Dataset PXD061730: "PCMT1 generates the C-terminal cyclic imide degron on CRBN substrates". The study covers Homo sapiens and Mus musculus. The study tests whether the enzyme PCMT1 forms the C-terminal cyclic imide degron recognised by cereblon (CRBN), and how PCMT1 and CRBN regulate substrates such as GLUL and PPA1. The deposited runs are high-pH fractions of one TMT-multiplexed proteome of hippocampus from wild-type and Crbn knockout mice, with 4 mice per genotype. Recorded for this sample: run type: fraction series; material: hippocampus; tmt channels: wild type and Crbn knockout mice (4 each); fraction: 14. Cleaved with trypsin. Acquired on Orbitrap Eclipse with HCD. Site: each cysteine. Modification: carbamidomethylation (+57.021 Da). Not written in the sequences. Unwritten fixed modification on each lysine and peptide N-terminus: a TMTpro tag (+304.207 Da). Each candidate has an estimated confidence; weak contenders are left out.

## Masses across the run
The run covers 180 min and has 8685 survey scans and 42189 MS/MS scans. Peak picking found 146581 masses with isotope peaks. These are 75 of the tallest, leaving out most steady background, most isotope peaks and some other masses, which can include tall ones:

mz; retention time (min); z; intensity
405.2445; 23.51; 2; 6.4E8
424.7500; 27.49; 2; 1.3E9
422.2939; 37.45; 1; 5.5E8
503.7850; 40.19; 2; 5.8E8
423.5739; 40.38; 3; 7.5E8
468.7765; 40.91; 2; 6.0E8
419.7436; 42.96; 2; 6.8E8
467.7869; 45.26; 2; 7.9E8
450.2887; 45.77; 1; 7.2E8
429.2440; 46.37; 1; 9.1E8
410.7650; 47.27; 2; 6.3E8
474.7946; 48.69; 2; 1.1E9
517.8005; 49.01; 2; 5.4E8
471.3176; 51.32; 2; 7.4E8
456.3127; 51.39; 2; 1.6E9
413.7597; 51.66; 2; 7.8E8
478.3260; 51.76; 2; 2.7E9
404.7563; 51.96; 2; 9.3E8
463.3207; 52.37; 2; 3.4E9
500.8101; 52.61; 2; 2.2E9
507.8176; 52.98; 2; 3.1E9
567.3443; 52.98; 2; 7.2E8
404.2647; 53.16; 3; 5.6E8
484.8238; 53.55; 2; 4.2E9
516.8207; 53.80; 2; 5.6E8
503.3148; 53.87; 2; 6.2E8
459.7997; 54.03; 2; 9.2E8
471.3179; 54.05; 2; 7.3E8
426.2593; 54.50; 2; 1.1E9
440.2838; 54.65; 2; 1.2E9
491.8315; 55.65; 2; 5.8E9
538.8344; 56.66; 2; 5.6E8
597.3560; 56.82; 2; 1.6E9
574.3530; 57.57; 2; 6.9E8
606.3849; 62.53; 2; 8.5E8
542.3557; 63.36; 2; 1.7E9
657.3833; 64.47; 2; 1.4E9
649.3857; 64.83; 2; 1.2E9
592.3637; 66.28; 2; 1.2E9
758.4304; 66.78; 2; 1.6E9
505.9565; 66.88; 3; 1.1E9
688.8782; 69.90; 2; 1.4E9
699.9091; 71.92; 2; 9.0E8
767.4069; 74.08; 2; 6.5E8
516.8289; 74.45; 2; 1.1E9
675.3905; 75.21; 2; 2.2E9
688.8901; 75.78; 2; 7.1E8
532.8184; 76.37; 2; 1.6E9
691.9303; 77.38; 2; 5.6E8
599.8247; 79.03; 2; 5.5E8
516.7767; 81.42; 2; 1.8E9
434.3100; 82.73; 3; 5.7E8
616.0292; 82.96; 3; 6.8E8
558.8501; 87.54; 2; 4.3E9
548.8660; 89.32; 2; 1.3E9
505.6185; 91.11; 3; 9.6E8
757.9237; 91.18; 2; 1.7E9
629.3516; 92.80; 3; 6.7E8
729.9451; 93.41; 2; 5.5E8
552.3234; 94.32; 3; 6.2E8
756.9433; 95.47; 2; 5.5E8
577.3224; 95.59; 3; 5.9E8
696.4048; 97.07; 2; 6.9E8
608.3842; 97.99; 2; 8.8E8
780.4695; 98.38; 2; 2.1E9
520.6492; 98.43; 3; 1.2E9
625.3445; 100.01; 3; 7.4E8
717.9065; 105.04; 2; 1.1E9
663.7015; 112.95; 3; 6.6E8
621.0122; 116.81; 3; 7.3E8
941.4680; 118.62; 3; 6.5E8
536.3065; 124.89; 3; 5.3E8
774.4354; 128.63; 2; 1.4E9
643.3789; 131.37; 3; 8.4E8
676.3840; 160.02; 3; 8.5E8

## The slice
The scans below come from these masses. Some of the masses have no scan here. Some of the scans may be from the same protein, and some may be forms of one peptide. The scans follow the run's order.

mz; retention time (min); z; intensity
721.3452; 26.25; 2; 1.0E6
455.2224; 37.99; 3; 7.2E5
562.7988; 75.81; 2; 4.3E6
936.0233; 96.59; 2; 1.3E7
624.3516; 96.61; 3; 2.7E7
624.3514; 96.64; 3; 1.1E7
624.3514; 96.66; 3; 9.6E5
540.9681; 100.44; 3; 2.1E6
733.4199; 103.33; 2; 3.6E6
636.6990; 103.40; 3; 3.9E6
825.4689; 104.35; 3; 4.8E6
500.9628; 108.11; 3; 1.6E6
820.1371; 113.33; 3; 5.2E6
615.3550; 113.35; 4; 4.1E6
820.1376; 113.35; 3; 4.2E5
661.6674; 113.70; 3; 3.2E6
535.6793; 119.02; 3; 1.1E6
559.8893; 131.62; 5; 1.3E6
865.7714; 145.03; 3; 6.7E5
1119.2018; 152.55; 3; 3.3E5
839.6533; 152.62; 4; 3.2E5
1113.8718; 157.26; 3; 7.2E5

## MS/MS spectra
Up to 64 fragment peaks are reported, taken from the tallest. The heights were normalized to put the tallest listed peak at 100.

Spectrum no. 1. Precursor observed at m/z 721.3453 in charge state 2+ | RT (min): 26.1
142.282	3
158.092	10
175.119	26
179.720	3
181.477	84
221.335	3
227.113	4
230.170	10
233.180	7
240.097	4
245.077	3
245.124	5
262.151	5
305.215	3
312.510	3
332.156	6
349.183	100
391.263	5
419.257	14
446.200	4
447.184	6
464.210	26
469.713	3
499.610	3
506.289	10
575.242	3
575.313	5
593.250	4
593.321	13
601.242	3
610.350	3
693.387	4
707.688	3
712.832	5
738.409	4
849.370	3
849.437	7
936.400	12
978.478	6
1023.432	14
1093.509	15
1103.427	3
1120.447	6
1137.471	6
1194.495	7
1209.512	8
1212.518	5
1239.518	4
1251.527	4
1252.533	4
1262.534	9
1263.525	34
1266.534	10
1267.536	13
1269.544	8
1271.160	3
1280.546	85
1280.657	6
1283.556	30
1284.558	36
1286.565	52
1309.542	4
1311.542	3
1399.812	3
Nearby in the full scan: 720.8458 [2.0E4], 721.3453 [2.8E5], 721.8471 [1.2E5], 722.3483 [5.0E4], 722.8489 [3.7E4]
Sequence: NSSQQEDSSR (confidence 99%)
From: Remodeling and spacing factor 1 (Rsf1, E9PWW9)
Labelled peaks:
y(3): 349.183
y(1): 175.119
y(4): 464.210
b(7): 1093.509
y(9): 1023.432
b(1): 419.257
b(3): 593.321
y(8): 936.400
y(1)-NH3: 158.092
b(2): 506.289
b(5): 849.437
y(4)-NH3: 447.184
y(3)-NH3: 332.156
b(6): 978.478
y(2)-NH3: 245.124
precursor-NH3++: 712.832
a(1): 391.263
y(2): 262.151
b(3)-H2O: 575.313
y(5): 593.250
y(4)-H2O: 446.200
y(5)-H2O: 575.242
cleaved tag: 305.215
y(7): 849.370

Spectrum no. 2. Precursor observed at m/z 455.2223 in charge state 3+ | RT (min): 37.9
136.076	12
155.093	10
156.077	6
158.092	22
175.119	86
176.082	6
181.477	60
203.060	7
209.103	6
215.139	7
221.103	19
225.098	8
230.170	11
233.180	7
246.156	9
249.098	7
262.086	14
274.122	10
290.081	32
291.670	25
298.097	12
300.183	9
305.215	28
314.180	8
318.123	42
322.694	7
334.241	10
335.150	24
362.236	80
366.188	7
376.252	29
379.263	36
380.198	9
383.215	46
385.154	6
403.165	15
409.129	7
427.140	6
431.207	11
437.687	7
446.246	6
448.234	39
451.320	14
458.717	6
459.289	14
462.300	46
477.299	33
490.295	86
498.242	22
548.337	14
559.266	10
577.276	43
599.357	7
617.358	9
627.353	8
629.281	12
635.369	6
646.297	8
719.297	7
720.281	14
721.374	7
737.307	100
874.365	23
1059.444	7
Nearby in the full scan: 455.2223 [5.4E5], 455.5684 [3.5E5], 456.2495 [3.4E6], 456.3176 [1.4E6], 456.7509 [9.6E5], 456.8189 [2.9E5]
Sequence: GQHCELCR (confidence 99%)
From: Netrin-G1 (Ntng1, Q8R4G0)
Labelled peaks:
y(5): 737.307
y(1): 175.119
b(2): 490.295
b(1): 362.236
a(2): 462.300
y(4): 577.276
y(2)-NH3: 318.123
y(3): 448.234
internal-CE: 290.081
cleaved tag: 305.215
y(2): 335.150
y(6): 874.365
y(1)-NH3: 158.092
internal-CEL: 403.165
internal-CE-CO: 262.086
y(5)-NH3: 720.281
internal-HC: 298.097
y(3)-NH3: 431.207
y(4)-H2O: 559.266
internal-LC: 274.122
a(1): 334.241
b(3)++: 314.180
b(3): 627.353
y(6)++: 437.687
internal-HCE-H2O: 409.129
a(3): 599.357
y(5)-H2O: 719.297
internal-CEL-H2O: 385.154
internal-HCE: 427.140
b(5)++: 458.717

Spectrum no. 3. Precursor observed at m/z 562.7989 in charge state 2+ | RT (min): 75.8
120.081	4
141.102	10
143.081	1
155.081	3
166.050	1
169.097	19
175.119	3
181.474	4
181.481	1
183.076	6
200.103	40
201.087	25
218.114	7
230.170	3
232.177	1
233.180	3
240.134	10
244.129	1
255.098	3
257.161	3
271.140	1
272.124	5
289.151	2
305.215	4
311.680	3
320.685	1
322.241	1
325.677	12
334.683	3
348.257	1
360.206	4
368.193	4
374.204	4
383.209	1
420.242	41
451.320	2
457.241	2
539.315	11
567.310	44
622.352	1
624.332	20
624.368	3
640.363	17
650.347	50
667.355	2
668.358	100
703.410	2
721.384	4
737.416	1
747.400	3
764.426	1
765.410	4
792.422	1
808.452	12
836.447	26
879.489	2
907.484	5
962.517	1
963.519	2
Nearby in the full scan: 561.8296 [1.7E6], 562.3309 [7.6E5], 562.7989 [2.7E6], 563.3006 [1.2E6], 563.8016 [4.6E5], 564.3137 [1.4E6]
Sequence: DFTPAAQA (confidence 99%)
From: Hemoglobin subunit beta-1 (Hbb-b1, P02088) (or a close relative)
Labelled peaks:
b(3): 668.358
b(3)-H2O: 650.347
b(2): 567.310
b(1): 420.242
y(2)-H2O: 200.103
b(5): 836.447
y(2)-NH3: 201.087
internal-PA: 169.097
a(3): 640.363
a(5): 808.452
a(2): 539.315
internal-PA-CO: 141.102
internal-PAA: 240.134
y(2): 218.114
b(6): 907.484
y(3)-NH3: 272.124
internal-PAAQ: 368.193
b(4): 765.410
cleaved tag: 305.215
immonium F: 120.081
b(4)-H2O: 747.400
a(6): 879.489
y(3): 289.151
y(5): 457.241
internal-AA: 143.081
y(3)-H2O: 271.140
a(4): 737.416

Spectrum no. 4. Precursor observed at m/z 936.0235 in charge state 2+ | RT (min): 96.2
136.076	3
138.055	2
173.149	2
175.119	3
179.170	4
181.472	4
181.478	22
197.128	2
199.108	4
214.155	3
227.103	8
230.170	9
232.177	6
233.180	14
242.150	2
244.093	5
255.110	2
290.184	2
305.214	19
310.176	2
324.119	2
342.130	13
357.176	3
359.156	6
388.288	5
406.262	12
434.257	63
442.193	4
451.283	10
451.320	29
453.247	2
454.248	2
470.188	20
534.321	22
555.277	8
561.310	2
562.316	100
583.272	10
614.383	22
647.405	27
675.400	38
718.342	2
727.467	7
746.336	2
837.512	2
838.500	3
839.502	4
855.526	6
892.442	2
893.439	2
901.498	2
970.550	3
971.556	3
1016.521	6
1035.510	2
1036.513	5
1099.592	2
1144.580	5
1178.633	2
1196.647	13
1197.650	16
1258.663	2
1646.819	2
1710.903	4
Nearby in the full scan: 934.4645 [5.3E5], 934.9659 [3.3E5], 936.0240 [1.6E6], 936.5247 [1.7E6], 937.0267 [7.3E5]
Sequence: EQIPEDQLYK (confidence 99%)
From: Calcium-transporting ATPase (Atp2b3, Q0VF55)
Labelled peaks:
b(2): 562.316
b(1): 434.257
b(3): 675.400
y(1): 451.320
a(3): 647.405
a(2): 534.321
y(2): 614.383
internal-PEDQ: 470.188
cleaved tag: 305.214
y(7) isotope: 1197.650
y(7): 1196.647
internal-PED: 342.130
a(1): 406.262
internal-PEDQL: 583.272
internal-PE: 227.103
y(3): 727.467
b(6): 1016.521
y(4): 855.526
internal-DQ: 244.093
b(7): 1144.580
internal-PE-CO: 199.108
y(4)-NH3: 838.500
internal-QI-CO: 214.155
immonium Y: 136.076
y(5) isotope: 971.556
y(5): 970.550
internal-DQL: 357.176
y(6): 1099.592
y(7)-H2O: 1178.633
y(4)-H2O: 837.512
b(5): 901.498
internal-QI: 242.150
internal-PED-H2O: 324.119
internal-PEDQLY: 746.336

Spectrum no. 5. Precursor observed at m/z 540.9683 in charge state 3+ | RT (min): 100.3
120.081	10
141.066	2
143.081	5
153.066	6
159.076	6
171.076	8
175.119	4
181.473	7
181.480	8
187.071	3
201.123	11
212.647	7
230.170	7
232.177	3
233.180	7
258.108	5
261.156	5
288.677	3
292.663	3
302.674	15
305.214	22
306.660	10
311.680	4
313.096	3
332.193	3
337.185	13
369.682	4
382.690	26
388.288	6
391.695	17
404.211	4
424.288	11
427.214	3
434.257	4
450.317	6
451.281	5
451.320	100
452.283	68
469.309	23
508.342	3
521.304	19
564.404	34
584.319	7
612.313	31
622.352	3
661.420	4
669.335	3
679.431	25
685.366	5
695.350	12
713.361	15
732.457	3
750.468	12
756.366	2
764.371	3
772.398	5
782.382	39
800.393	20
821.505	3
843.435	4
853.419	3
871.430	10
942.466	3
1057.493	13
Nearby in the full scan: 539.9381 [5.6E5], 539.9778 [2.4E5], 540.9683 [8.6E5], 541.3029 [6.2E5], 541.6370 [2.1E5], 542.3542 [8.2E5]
Sequence: FCTSAADLK (confidence 99%)
From: Nucleoporin Nup37 (Nup37, Q9CWU9)
Labelled peaks:
y(1): 451.320
b(1): 452.283
b(4)-H2O: 782.382
y(2): 564.404
b(2): 612.313
y(3): 679.431
cleaved tag: 305.214
b(4): 800.393
b(3): 713.361
b(7): 1057.493
b(3)-H2O: 695.350
y(4): 750.468
a(1): 424.288
immonium F: 120.081
b(5): 871.430
a(2): 584.319
internal-SA: 159.076
a(4): 772.398
internal-AAD: 258.108
a(3): 685.366
internal-AA: 143.081
a(5): 843.435
y(3)-H2O: 661.420
b(5)-H2O: 853.419
y(5): 821.505
b(6): 942.466
y(4)-H2O: 732.457
internal-AD: 187.071
internal-SA-H2O: 141.066

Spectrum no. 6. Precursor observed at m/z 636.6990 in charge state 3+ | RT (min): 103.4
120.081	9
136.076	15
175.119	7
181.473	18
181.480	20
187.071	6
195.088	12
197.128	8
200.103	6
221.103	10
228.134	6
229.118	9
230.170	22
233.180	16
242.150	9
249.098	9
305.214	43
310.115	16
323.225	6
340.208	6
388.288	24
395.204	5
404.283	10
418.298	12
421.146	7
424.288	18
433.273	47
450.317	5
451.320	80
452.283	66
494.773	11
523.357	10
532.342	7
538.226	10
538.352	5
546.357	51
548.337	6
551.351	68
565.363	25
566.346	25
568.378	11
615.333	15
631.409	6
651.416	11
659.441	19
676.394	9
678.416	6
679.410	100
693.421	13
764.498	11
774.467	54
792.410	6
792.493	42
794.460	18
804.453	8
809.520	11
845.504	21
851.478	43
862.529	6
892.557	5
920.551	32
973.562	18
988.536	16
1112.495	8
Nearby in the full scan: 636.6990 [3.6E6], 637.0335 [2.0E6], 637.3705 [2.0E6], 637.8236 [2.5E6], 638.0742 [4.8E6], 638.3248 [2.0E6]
Sequence: FVQLQHGDIDK (confidence 99%)
From: Cytoplasmic polyadenylation element-binding protein 2 (Cpeb2, Q812E0)
Labelled peaks:
b(3): 679.410
y(1): 451.320
b(2): 551.351
b(1): 452.283
y(5): 851.478
cleaved tag: 305.214
b(4): 792.493
b(5): 920.551
y(2): 566.346
a(1): 424.288
y(4): 794.460
internal-HGD: 310.115
y(6): 988.536
b(8)++: 615.333
internal-HG: 195.088
y(6)++: 494.773
a(3): 651.416
a(4): 764.498
a(2): 523.357
internal-QL: 242.150
internal-DI: 229.118
immonium F: 120.081
internal-VQ: 228.134
y(2)-H2O: 548.337
a(5): 892.557
Likely co-fragmented peptide: QLLDAQLQQNK, charge 3, m/z 636.38; its peaks: b(2) 546.357, y(2) 565.363, b(3) 659.441, y(3) 693.421, b(4) 774.467, b(5) 845.504, b(6) 973.562

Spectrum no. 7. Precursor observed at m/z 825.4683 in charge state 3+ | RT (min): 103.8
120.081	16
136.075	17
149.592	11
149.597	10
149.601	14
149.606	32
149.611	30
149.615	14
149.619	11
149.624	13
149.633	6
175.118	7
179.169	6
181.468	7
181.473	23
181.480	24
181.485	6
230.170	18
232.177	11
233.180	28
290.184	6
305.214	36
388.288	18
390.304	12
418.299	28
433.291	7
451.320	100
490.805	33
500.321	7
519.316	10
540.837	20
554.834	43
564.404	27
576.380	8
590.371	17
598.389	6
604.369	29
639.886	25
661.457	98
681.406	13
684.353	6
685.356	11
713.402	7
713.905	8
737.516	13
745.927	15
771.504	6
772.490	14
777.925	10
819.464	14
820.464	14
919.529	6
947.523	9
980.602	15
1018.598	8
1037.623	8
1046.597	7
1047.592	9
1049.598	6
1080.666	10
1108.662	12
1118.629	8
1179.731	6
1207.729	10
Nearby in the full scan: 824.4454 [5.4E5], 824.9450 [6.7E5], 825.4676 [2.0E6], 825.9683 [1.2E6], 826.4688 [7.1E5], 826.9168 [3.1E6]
Sequence: KQDGAVAM[Oxidation]EMQPLK (confidence 99%)
From: Calcium-transporting ATPase (Atp2b3, Q0VF55)
Labelled peaks:
y(1): 451.320
y(3): 661.457
b(5)++: 554.834
cleaved tag: 305.214
b(3)++: 490.805
b(6)++: 604.369
y(2): 564.404
b(7)++: 639.886
b(3): 980.602
y(4)-NH3: 772.490
precursor-H2O+++: 819.464
b(1): 737.516
b(5): 1108.662
b(4)++: 519.316
a(5): 1080.666
b(6): 1207.729
b(9)++: 777.925
b(4): 1037.623
b(8)++ isotope: 713.905
b(8)++: 713.402
b(2)++: 433.291
a(6): 1179.731
y(4)-H2O: 771.504
y(6): 1049.598

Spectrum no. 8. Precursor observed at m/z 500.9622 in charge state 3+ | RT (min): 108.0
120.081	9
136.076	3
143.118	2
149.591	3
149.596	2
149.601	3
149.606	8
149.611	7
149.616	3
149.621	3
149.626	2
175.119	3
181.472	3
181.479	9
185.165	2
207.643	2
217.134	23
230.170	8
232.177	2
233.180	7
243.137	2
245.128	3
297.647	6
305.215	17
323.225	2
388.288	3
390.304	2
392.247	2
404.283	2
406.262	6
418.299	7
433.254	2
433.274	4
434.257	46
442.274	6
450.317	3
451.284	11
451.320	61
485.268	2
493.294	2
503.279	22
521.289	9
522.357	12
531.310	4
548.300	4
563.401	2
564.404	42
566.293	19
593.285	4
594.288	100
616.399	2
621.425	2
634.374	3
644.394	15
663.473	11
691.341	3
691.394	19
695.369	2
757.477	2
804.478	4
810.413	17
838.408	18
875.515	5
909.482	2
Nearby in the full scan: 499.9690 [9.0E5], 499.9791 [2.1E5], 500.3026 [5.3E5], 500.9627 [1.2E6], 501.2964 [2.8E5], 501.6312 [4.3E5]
Sequence: ECPFVIK (confidence 99%)
From: E3 ubiquitin-protein ligase HUWE1 (Huwe1, Q7TMY8)
Labelled peaks:
b(2): 594.288
y(1): 451.320
b(1): 434.257
y(2): 564.404
internal-PF-CO: 217.134
a(2): 566.293
b(4): 838.408
a(4): 810.413
cleaved tag: 305.215
y(3): 663.473
immonium F: 120.081
a(1): 406.262
internal-PF: 245.128
b(3): 691.341

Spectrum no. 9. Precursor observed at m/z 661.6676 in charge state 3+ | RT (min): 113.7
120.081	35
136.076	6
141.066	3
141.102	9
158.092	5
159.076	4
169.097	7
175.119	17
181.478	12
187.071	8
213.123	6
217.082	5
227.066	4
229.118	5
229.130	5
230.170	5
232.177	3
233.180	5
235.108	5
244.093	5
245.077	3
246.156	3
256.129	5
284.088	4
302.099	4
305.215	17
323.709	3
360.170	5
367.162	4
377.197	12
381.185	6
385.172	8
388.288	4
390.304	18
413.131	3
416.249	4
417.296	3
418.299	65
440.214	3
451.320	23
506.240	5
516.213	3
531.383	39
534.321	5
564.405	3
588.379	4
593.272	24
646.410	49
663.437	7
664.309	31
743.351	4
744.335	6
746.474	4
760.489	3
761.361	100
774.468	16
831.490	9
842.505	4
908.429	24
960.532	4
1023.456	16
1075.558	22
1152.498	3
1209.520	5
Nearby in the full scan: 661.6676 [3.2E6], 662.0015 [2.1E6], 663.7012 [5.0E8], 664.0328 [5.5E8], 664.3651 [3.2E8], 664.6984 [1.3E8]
Sequence: ILDQGEDFPASEMAR (confidence 99%)
From: Endoplasmic reticulum resident protein 29 (Erp29, P57759)
Labelled peaks:
y(7): 761.361
b(1): 418.299
b(3): 646.410
b(2): 531.383
immonium F: 120.081
y(6): 664.309
y(8): 908.429
y(5): 593.272
b(7): 1075.558
a(1): 390.304
cleaved tag: 305.215
y(1): 175.119
b(4): 774.468
y(9): 1023.456
y(3): 377.197
b(5): 831.490
internal-PA-CO: 141.102
internal-PASE: 385.172
internal-GE: 187.071
internal-PA: 169.097
y(7)-NH3: 744.335
y(7)++: 381.185
internal-PAS: 256.129
y(1)-NH3: 158.092
internal-LD: 229.118
internal-DQ: 244.093
y(11): 1209.520
internal-SE: 217.082
y(4): 506.240
y(2)-NH3: 229.130
y(3)-NH3: 360.170
y(7)-H2O: 743.351
internal-GED: 302.099
internal-AS: 159.076
internal-ED-H2O: 227.066
b(6): 960.532
internal-GED-H2O: 284.088
a(4): 746.474
y(2): 246.156
internal-ED: 245.077
internal-PASEM: 516.213
internal-AS-H2O: 141.066
y(10): 1152.498

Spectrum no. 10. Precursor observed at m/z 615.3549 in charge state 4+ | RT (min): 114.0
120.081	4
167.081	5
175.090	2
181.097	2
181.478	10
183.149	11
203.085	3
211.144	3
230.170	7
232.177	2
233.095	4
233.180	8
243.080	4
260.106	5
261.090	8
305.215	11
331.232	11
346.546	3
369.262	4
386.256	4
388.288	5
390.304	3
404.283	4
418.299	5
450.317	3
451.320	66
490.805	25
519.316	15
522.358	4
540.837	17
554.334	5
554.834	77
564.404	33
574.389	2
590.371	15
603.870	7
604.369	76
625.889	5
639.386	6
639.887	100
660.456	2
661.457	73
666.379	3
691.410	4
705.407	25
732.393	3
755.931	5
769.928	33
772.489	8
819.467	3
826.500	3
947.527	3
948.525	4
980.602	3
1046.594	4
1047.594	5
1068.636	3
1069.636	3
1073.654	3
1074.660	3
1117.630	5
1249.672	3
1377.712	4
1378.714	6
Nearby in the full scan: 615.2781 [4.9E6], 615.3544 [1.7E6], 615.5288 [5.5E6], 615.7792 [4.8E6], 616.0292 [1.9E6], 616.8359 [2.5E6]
Against scan 7, the neutral mass is about 15.99 Da lighter. Recurring here: that scan's b(3)++, b(4)++, b(5)++, b(6)++, b(7)++, y(1), y(2) and y(3). Shifted by that mass, divided by the ion's charge: that scan's b(8)++ to 705.407, b(9)++ to 769.928.
Sequence: KQDGAVAMEMQPLK (confidence 99%)
From: Calcium-transporting ATPase (Atp2b3, Q0VF55)
Labelled peaks:
b(7)++: 639.887
b(5)++: 554.834
b(6)++: 604.369
y(3): 661.457
y(1): 451.320
b(9)++: 769.928
y(2): 564.404
b(8)++: 705.407
b(3)++: 490.805
b(4)++: 519.316
y(3)++: 331.232
cleaved tag: 305.215
internal-PL-CO: 183.149
y(4)-NH3: 772.489
internal-ME: 261.090
internal-MQ: 260.106
b(1)++: 369.262
internal-ME-H2O: 243.080
internal-ME-CO: 233.095
internal-AM: 203.085
internal-PL: 211.144
b(3): 980.602
internal-AM-CO: 175.090

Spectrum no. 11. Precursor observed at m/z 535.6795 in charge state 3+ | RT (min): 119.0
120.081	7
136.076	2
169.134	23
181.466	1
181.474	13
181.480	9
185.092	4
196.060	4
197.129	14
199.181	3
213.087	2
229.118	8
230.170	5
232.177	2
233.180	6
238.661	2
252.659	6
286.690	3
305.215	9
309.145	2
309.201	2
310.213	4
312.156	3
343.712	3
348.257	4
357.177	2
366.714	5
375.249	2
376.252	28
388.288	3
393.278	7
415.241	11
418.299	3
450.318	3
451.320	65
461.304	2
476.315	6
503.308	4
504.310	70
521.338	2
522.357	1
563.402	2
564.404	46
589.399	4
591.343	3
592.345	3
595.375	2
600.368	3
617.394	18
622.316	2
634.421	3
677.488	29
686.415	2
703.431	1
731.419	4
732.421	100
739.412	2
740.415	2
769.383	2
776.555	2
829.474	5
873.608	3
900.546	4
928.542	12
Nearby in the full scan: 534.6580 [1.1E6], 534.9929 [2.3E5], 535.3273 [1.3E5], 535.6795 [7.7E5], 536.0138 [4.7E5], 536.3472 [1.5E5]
Sequence: AQIDPVLLK (confidence 99%)
From: Remodeling and spacing factor 1 (Rsf1, E9PWW9)
Labelled peaks:
b(4): 732.421
b(2): 504.310
y(1): 451.320
y(2): 564.404
y(3): 677.488
b(1): 376.252
internal-PV-CO: 169.134
b(3): 617.394
internal-PV: 197.129
b(6): 928.542
cleaved tag: 305.215
internal-ID: 229.118
a(2): 476.315
b(5): 829.474
internal-DP-CO: 185.092
a(6): 900.546
a(3): 589.399
internal-PVL: 310.213
a(1): 348.257
b(3)-NH3: 600.368
y(5): 873.608
internal-DPV: 312.156
y(4): 776.555
internal-QID: 357.177
internal-DP: 213.087

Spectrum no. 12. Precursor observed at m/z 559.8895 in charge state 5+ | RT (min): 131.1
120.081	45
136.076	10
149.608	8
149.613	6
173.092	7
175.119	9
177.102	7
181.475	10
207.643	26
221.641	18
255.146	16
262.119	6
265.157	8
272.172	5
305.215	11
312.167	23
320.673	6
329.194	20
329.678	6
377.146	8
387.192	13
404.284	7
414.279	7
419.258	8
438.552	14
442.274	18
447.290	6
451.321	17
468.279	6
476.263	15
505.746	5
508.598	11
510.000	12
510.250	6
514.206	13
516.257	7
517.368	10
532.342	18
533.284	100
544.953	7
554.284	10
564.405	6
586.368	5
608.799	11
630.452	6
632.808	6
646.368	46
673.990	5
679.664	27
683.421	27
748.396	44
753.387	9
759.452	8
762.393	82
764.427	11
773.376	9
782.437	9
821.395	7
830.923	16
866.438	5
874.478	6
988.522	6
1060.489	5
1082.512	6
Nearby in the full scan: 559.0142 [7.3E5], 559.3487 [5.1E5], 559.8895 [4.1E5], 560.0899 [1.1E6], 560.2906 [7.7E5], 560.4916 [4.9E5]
Sequence: HSEDTADRPPLHFNDLLGFGPR (confidence 99%)
From: Cytochrome P450 (Cyp2d22, Q9JKY7)
Labelled peaks:
y(5): 533.284
b(11)++: 762.393
y(6): 646.368
immonium F: 120.081
b(15)+++: 679.664
y(3)-NH3: 312.167
y(3): 329.194
b(1)++: 221.641
b(1): 442.274
b(12)++: 830.923
y(2)-NH3: 255.146
y(4): 476.263
b(9)+++: 438.552
b(4)++: 387.192
internal-HFND: 514.206
cleaved tag: 305.215
b(11)+++: 508.598
b(8)++: 608.799
b(12)+++: 554.284
b(4): 773.376
b(11)-H2O++: 753.387
y(1): 175.119
y(7): 759.452
b(2)++: 265.157
internal-FND: 377.146
y(5)-NH3: 516.257
internal-TA: 173.092
a(1): 414.279
y(9): 988.522
b(3)++: 329.678
internal-FN: 262.119
b(3)-H2O++: 320.673
y(8): 874.478
y(2): 272.172
b(7): 1060.489

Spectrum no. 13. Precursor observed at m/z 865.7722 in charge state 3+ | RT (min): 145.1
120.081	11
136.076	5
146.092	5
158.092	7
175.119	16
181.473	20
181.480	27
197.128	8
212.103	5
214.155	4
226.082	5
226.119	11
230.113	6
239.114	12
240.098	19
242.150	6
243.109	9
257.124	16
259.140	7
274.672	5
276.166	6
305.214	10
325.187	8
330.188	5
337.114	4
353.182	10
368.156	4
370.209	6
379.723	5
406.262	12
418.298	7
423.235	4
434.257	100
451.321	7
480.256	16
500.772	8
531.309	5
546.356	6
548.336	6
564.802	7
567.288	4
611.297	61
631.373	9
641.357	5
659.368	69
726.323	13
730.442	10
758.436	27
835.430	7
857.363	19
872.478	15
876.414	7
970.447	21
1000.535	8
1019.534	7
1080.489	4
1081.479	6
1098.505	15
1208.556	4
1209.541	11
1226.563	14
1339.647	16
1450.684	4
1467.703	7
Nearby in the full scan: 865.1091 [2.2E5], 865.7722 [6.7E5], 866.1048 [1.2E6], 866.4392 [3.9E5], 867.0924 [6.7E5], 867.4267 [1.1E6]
Sequence: EPQVNQQQLQQLMDMGFTR (confidence 99%)
From: E3 ubiquitin-protein ligase HUWE1 (Huwe1, Q7TMY8)
Labelled peaks:
b(1): 434.257
b(3): 659.368
y(5): 611.297
b(4): 758.436
y(8): 970.447
y(7): 857.363
internal-QQ: 257.124
y(11): 1339.647
y(4): 480.256
y(1): 175.119
b(5): 872.478
y(9): 1098.505
y(10): 1226.563
y(6): 726.323
a(1): 406.262
internal-PQ: 226.119
y(10)-NH3: 1209.541
immonium F: 120.081
a(4): 730.442
cleaved tag: 305.214
a(3): 631.373
internal-NQ: 243.109
internal-PQV: 325.187
b(6): 1000.535
y(12): 1467.703
y(2)-NH3: 259.140
y(1)-NH3: 158.092
y(2): 276.166
y(9)-NH3: 1081.479
internal-QL: 242.150
internal-QQL: 370.209
b(2): 531.309
b(3)-H2O: 641.357
y(9)-H2O: 1080.489
internal-PQVNQ: 567.288
y(12)-NH3: 1450.684
internal-QL-CO: 214.155
y(10)-H2O: 1208.556
y(3): 423.235

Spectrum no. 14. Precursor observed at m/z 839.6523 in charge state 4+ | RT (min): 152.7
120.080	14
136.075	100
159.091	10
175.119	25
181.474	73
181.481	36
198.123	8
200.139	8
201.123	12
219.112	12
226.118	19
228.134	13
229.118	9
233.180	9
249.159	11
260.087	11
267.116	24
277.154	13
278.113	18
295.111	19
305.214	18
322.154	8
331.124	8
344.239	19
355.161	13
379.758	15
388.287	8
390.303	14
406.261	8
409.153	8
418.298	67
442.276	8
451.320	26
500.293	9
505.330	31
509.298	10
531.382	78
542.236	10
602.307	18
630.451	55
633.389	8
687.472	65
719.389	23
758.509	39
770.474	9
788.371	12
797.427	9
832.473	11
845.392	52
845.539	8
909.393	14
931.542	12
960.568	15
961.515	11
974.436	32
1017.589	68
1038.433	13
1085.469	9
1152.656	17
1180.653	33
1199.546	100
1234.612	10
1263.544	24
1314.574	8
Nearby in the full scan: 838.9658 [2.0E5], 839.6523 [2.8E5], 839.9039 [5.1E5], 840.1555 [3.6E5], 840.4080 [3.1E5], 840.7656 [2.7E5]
Sequence: LLVGASDGYLYMYNLDPQEGGECALM[Oxidation]R (confidence 99%)
From: WD repeat domain phosphoinositide-interacting protein 2 (Wipi2, Q80W47)
Labelled peaks:
immonium Y: 136.075
y(11)-CH4SO: 1199.546
b(2): 531.382
b(8): 1017.589
b(1): 418.298
b(4): 687.472
b(3): 630.451
y(8)-CH4SO: 845.392
b(5): 758.509
b(9): 1180.653
y(9)-CH4SO: 974.436
y(1): 175.119
internal-YM-CO: 267.116
y(11): 1263.544
internal-YM: 295.111
internal-PQ: 226.118
y(5)-CH4SO: 602.307
cleaved tag: 305.214
internal-YN: 278.113
a(9): 1152.656
b(7): 960.568
a(1): 390.303
y(8): 909.393
internal-PQE: 355.161
internal-YL: 277.154
internal-NL: 228.134
y(9): 1038.433
internal-LD-CO: 201.123
y(7)-CH4SO: 788.371
internal-YL-CO: 249.159
internal-SDG: 260.087
internal-LD: 229.118
internal-MYN: 409.153
internal-NL-CO: 200.139
y(4)-CH4SO: 442.276
y(12)-CH4SO: 1314.574
internal-PQ-CO: 198.123
internal-GASD: 331.124
b(6): 845.539
y(2): 322.154

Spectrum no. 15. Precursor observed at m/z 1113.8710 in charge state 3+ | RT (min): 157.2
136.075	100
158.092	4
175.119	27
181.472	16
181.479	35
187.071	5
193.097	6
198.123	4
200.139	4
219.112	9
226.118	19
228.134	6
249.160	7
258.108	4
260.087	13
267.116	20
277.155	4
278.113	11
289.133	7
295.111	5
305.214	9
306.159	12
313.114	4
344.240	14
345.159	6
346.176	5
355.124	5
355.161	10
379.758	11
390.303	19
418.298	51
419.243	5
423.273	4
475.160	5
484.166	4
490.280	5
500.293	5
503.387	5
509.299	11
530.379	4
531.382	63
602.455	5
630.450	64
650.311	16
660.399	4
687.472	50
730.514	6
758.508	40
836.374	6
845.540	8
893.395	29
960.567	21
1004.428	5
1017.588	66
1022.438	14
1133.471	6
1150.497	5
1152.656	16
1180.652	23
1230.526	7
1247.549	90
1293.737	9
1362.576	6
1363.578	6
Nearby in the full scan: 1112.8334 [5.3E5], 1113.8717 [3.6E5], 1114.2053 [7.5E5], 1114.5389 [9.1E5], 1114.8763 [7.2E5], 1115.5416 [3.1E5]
Against scan 14, this peptide measures about 15.99 Da lighter. Recurring here: scan 14's b(3), b(4), b(5), b(6), b(7), b(8), b(9) and y(1). Shifted by that mass: scan 14's y(2) to 306.159, y(8) to 893.395, y(9) to 1022.438, y(11) to 1247.549.
Sequence: LLVGASDGYLYMYNLDPQEGGECALMR (confidence 99%)
From: WD repeat domain phosphoinositide-interacting protein 2 (Wipi2, Q80W47)
Labelled peaks:
immonium Y: 136.075
y(11): 1247.549
b(8): 1017.588
b(3): 630.450
b(2): 531.382
b(1): 418.298
b(4): 687.472
b(5): 758.508
y(8): 893.395
y(1): 175.119
b(9): 1180.652
b(7): 960.567
internal-YM-CO: 267.116
internal-PQ: 226.118
a(1): 390.303
y(5): 650.311
a(9): 1152.656
y(9): 1022.438
internal-SDG: 260.087
y(2): 306.159
internal-YN: 278.113
internal-PQE: 355.161
cleaved tag: 305.214
b(10): 1293.737
b(6): 845.540
internal-YL-CO: 249.160
y(2)-NH3: 289.133
y(11)-NH3: 1230.526
y(7): 836.374
internal-NL: 228.134
y(12) isotope: 1363.578
internal-CAL: 345.159
y(10)-NH3: 1133.471
a(5): 730.514
y(12): 1362.576
a(2): 503.387
y(10): 1150.497
a(3): 602.455
internal-YM: 295.111
y(4): 490.280
internal-EG: 187.071
y(3): 419.243
y(9)-H2O: 1004.428
y(1)-NH3: 158.092
internal-PQ-CO: 198.123
internal-YL: 277.155
internal-NL-CO: 200.139
internal-QE: 258.108

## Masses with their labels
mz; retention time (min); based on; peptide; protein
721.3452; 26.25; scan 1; NSSQQEDSSR; Rsf1
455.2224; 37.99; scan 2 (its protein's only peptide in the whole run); GQHCELCR; Ntng1 (rests on one peptide)
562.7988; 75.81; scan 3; DFTPAAQA; Hbb-b1 (or a close relative)
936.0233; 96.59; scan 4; EQIPEDQLYK; Atp2b3
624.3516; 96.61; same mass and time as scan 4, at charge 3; EQIPEDQLYK; Atp2b3
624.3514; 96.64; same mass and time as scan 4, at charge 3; EQIPEDQLYK; Atp2b3
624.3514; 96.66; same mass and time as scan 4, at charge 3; EQIPEDQLYK; Atp2b3
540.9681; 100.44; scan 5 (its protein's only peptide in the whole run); FCTSAADLK; Nup37 (rests on one peptide)
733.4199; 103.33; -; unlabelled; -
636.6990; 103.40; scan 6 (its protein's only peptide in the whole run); FVQLQHGDIDK; Cpeb2 (rests on one peptide)
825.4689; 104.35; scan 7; KQDGAVAM[Oxidation]EMQPLK; Atp2b3
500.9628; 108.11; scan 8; ECPFVIK; Huwe1
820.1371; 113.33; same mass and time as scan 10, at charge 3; KQDGAVAMEMQPLK; Atp2b3
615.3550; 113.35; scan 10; KQDGAVAMEMQPLK; Atp2b3
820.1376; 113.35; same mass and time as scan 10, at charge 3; KQDGAVAMEMQPLK; Atp2b3
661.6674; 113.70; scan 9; ILDQGEDFPASEMAR; Erp29
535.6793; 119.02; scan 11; AQIDPVLLK; Rsf1
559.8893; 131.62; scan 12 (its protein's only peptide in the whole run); HSEDTADRPPLHFNDLLGFGPR; Cyp2d22 (rests on one peptide)
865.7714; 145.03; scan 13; EPQVNQQQLQQLMDMGFTR; Huwe1
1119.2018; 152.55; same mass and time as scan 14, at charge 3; LLVGASDGYLYMYNLDPQEGGECALM[Oxidation]R; Wipi2
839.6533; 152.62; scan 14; LLVGASDGYLYMYNLDPQEGGECALM[Oxidation]R; Wipi2
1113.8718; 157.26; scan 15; LLVGASDGYLYMYNLDPQEGGECALMR; Wipi2

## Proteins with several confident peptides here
- Scans 1 and 11: 2 peptides of Remodeling and spacing factor 1 (Rsf1, E9PWW9). These scans cover residues 212-230 of its 1441 residues.
- Scans 4, 7 and 10: 2 peptides of Calcium-transporting ATPase (Atp2b3, Q0VF55). These scans cover residues 322-335 and 563-572 of its 1220 residues.
- Scans 8 and 13: 2 peptides of E3 ubiquitin-protein ligase HUWE1 (Huwe1, Q7TMY8). These scans cover residues 470-476 and 1314-1332 of its 4377 residues.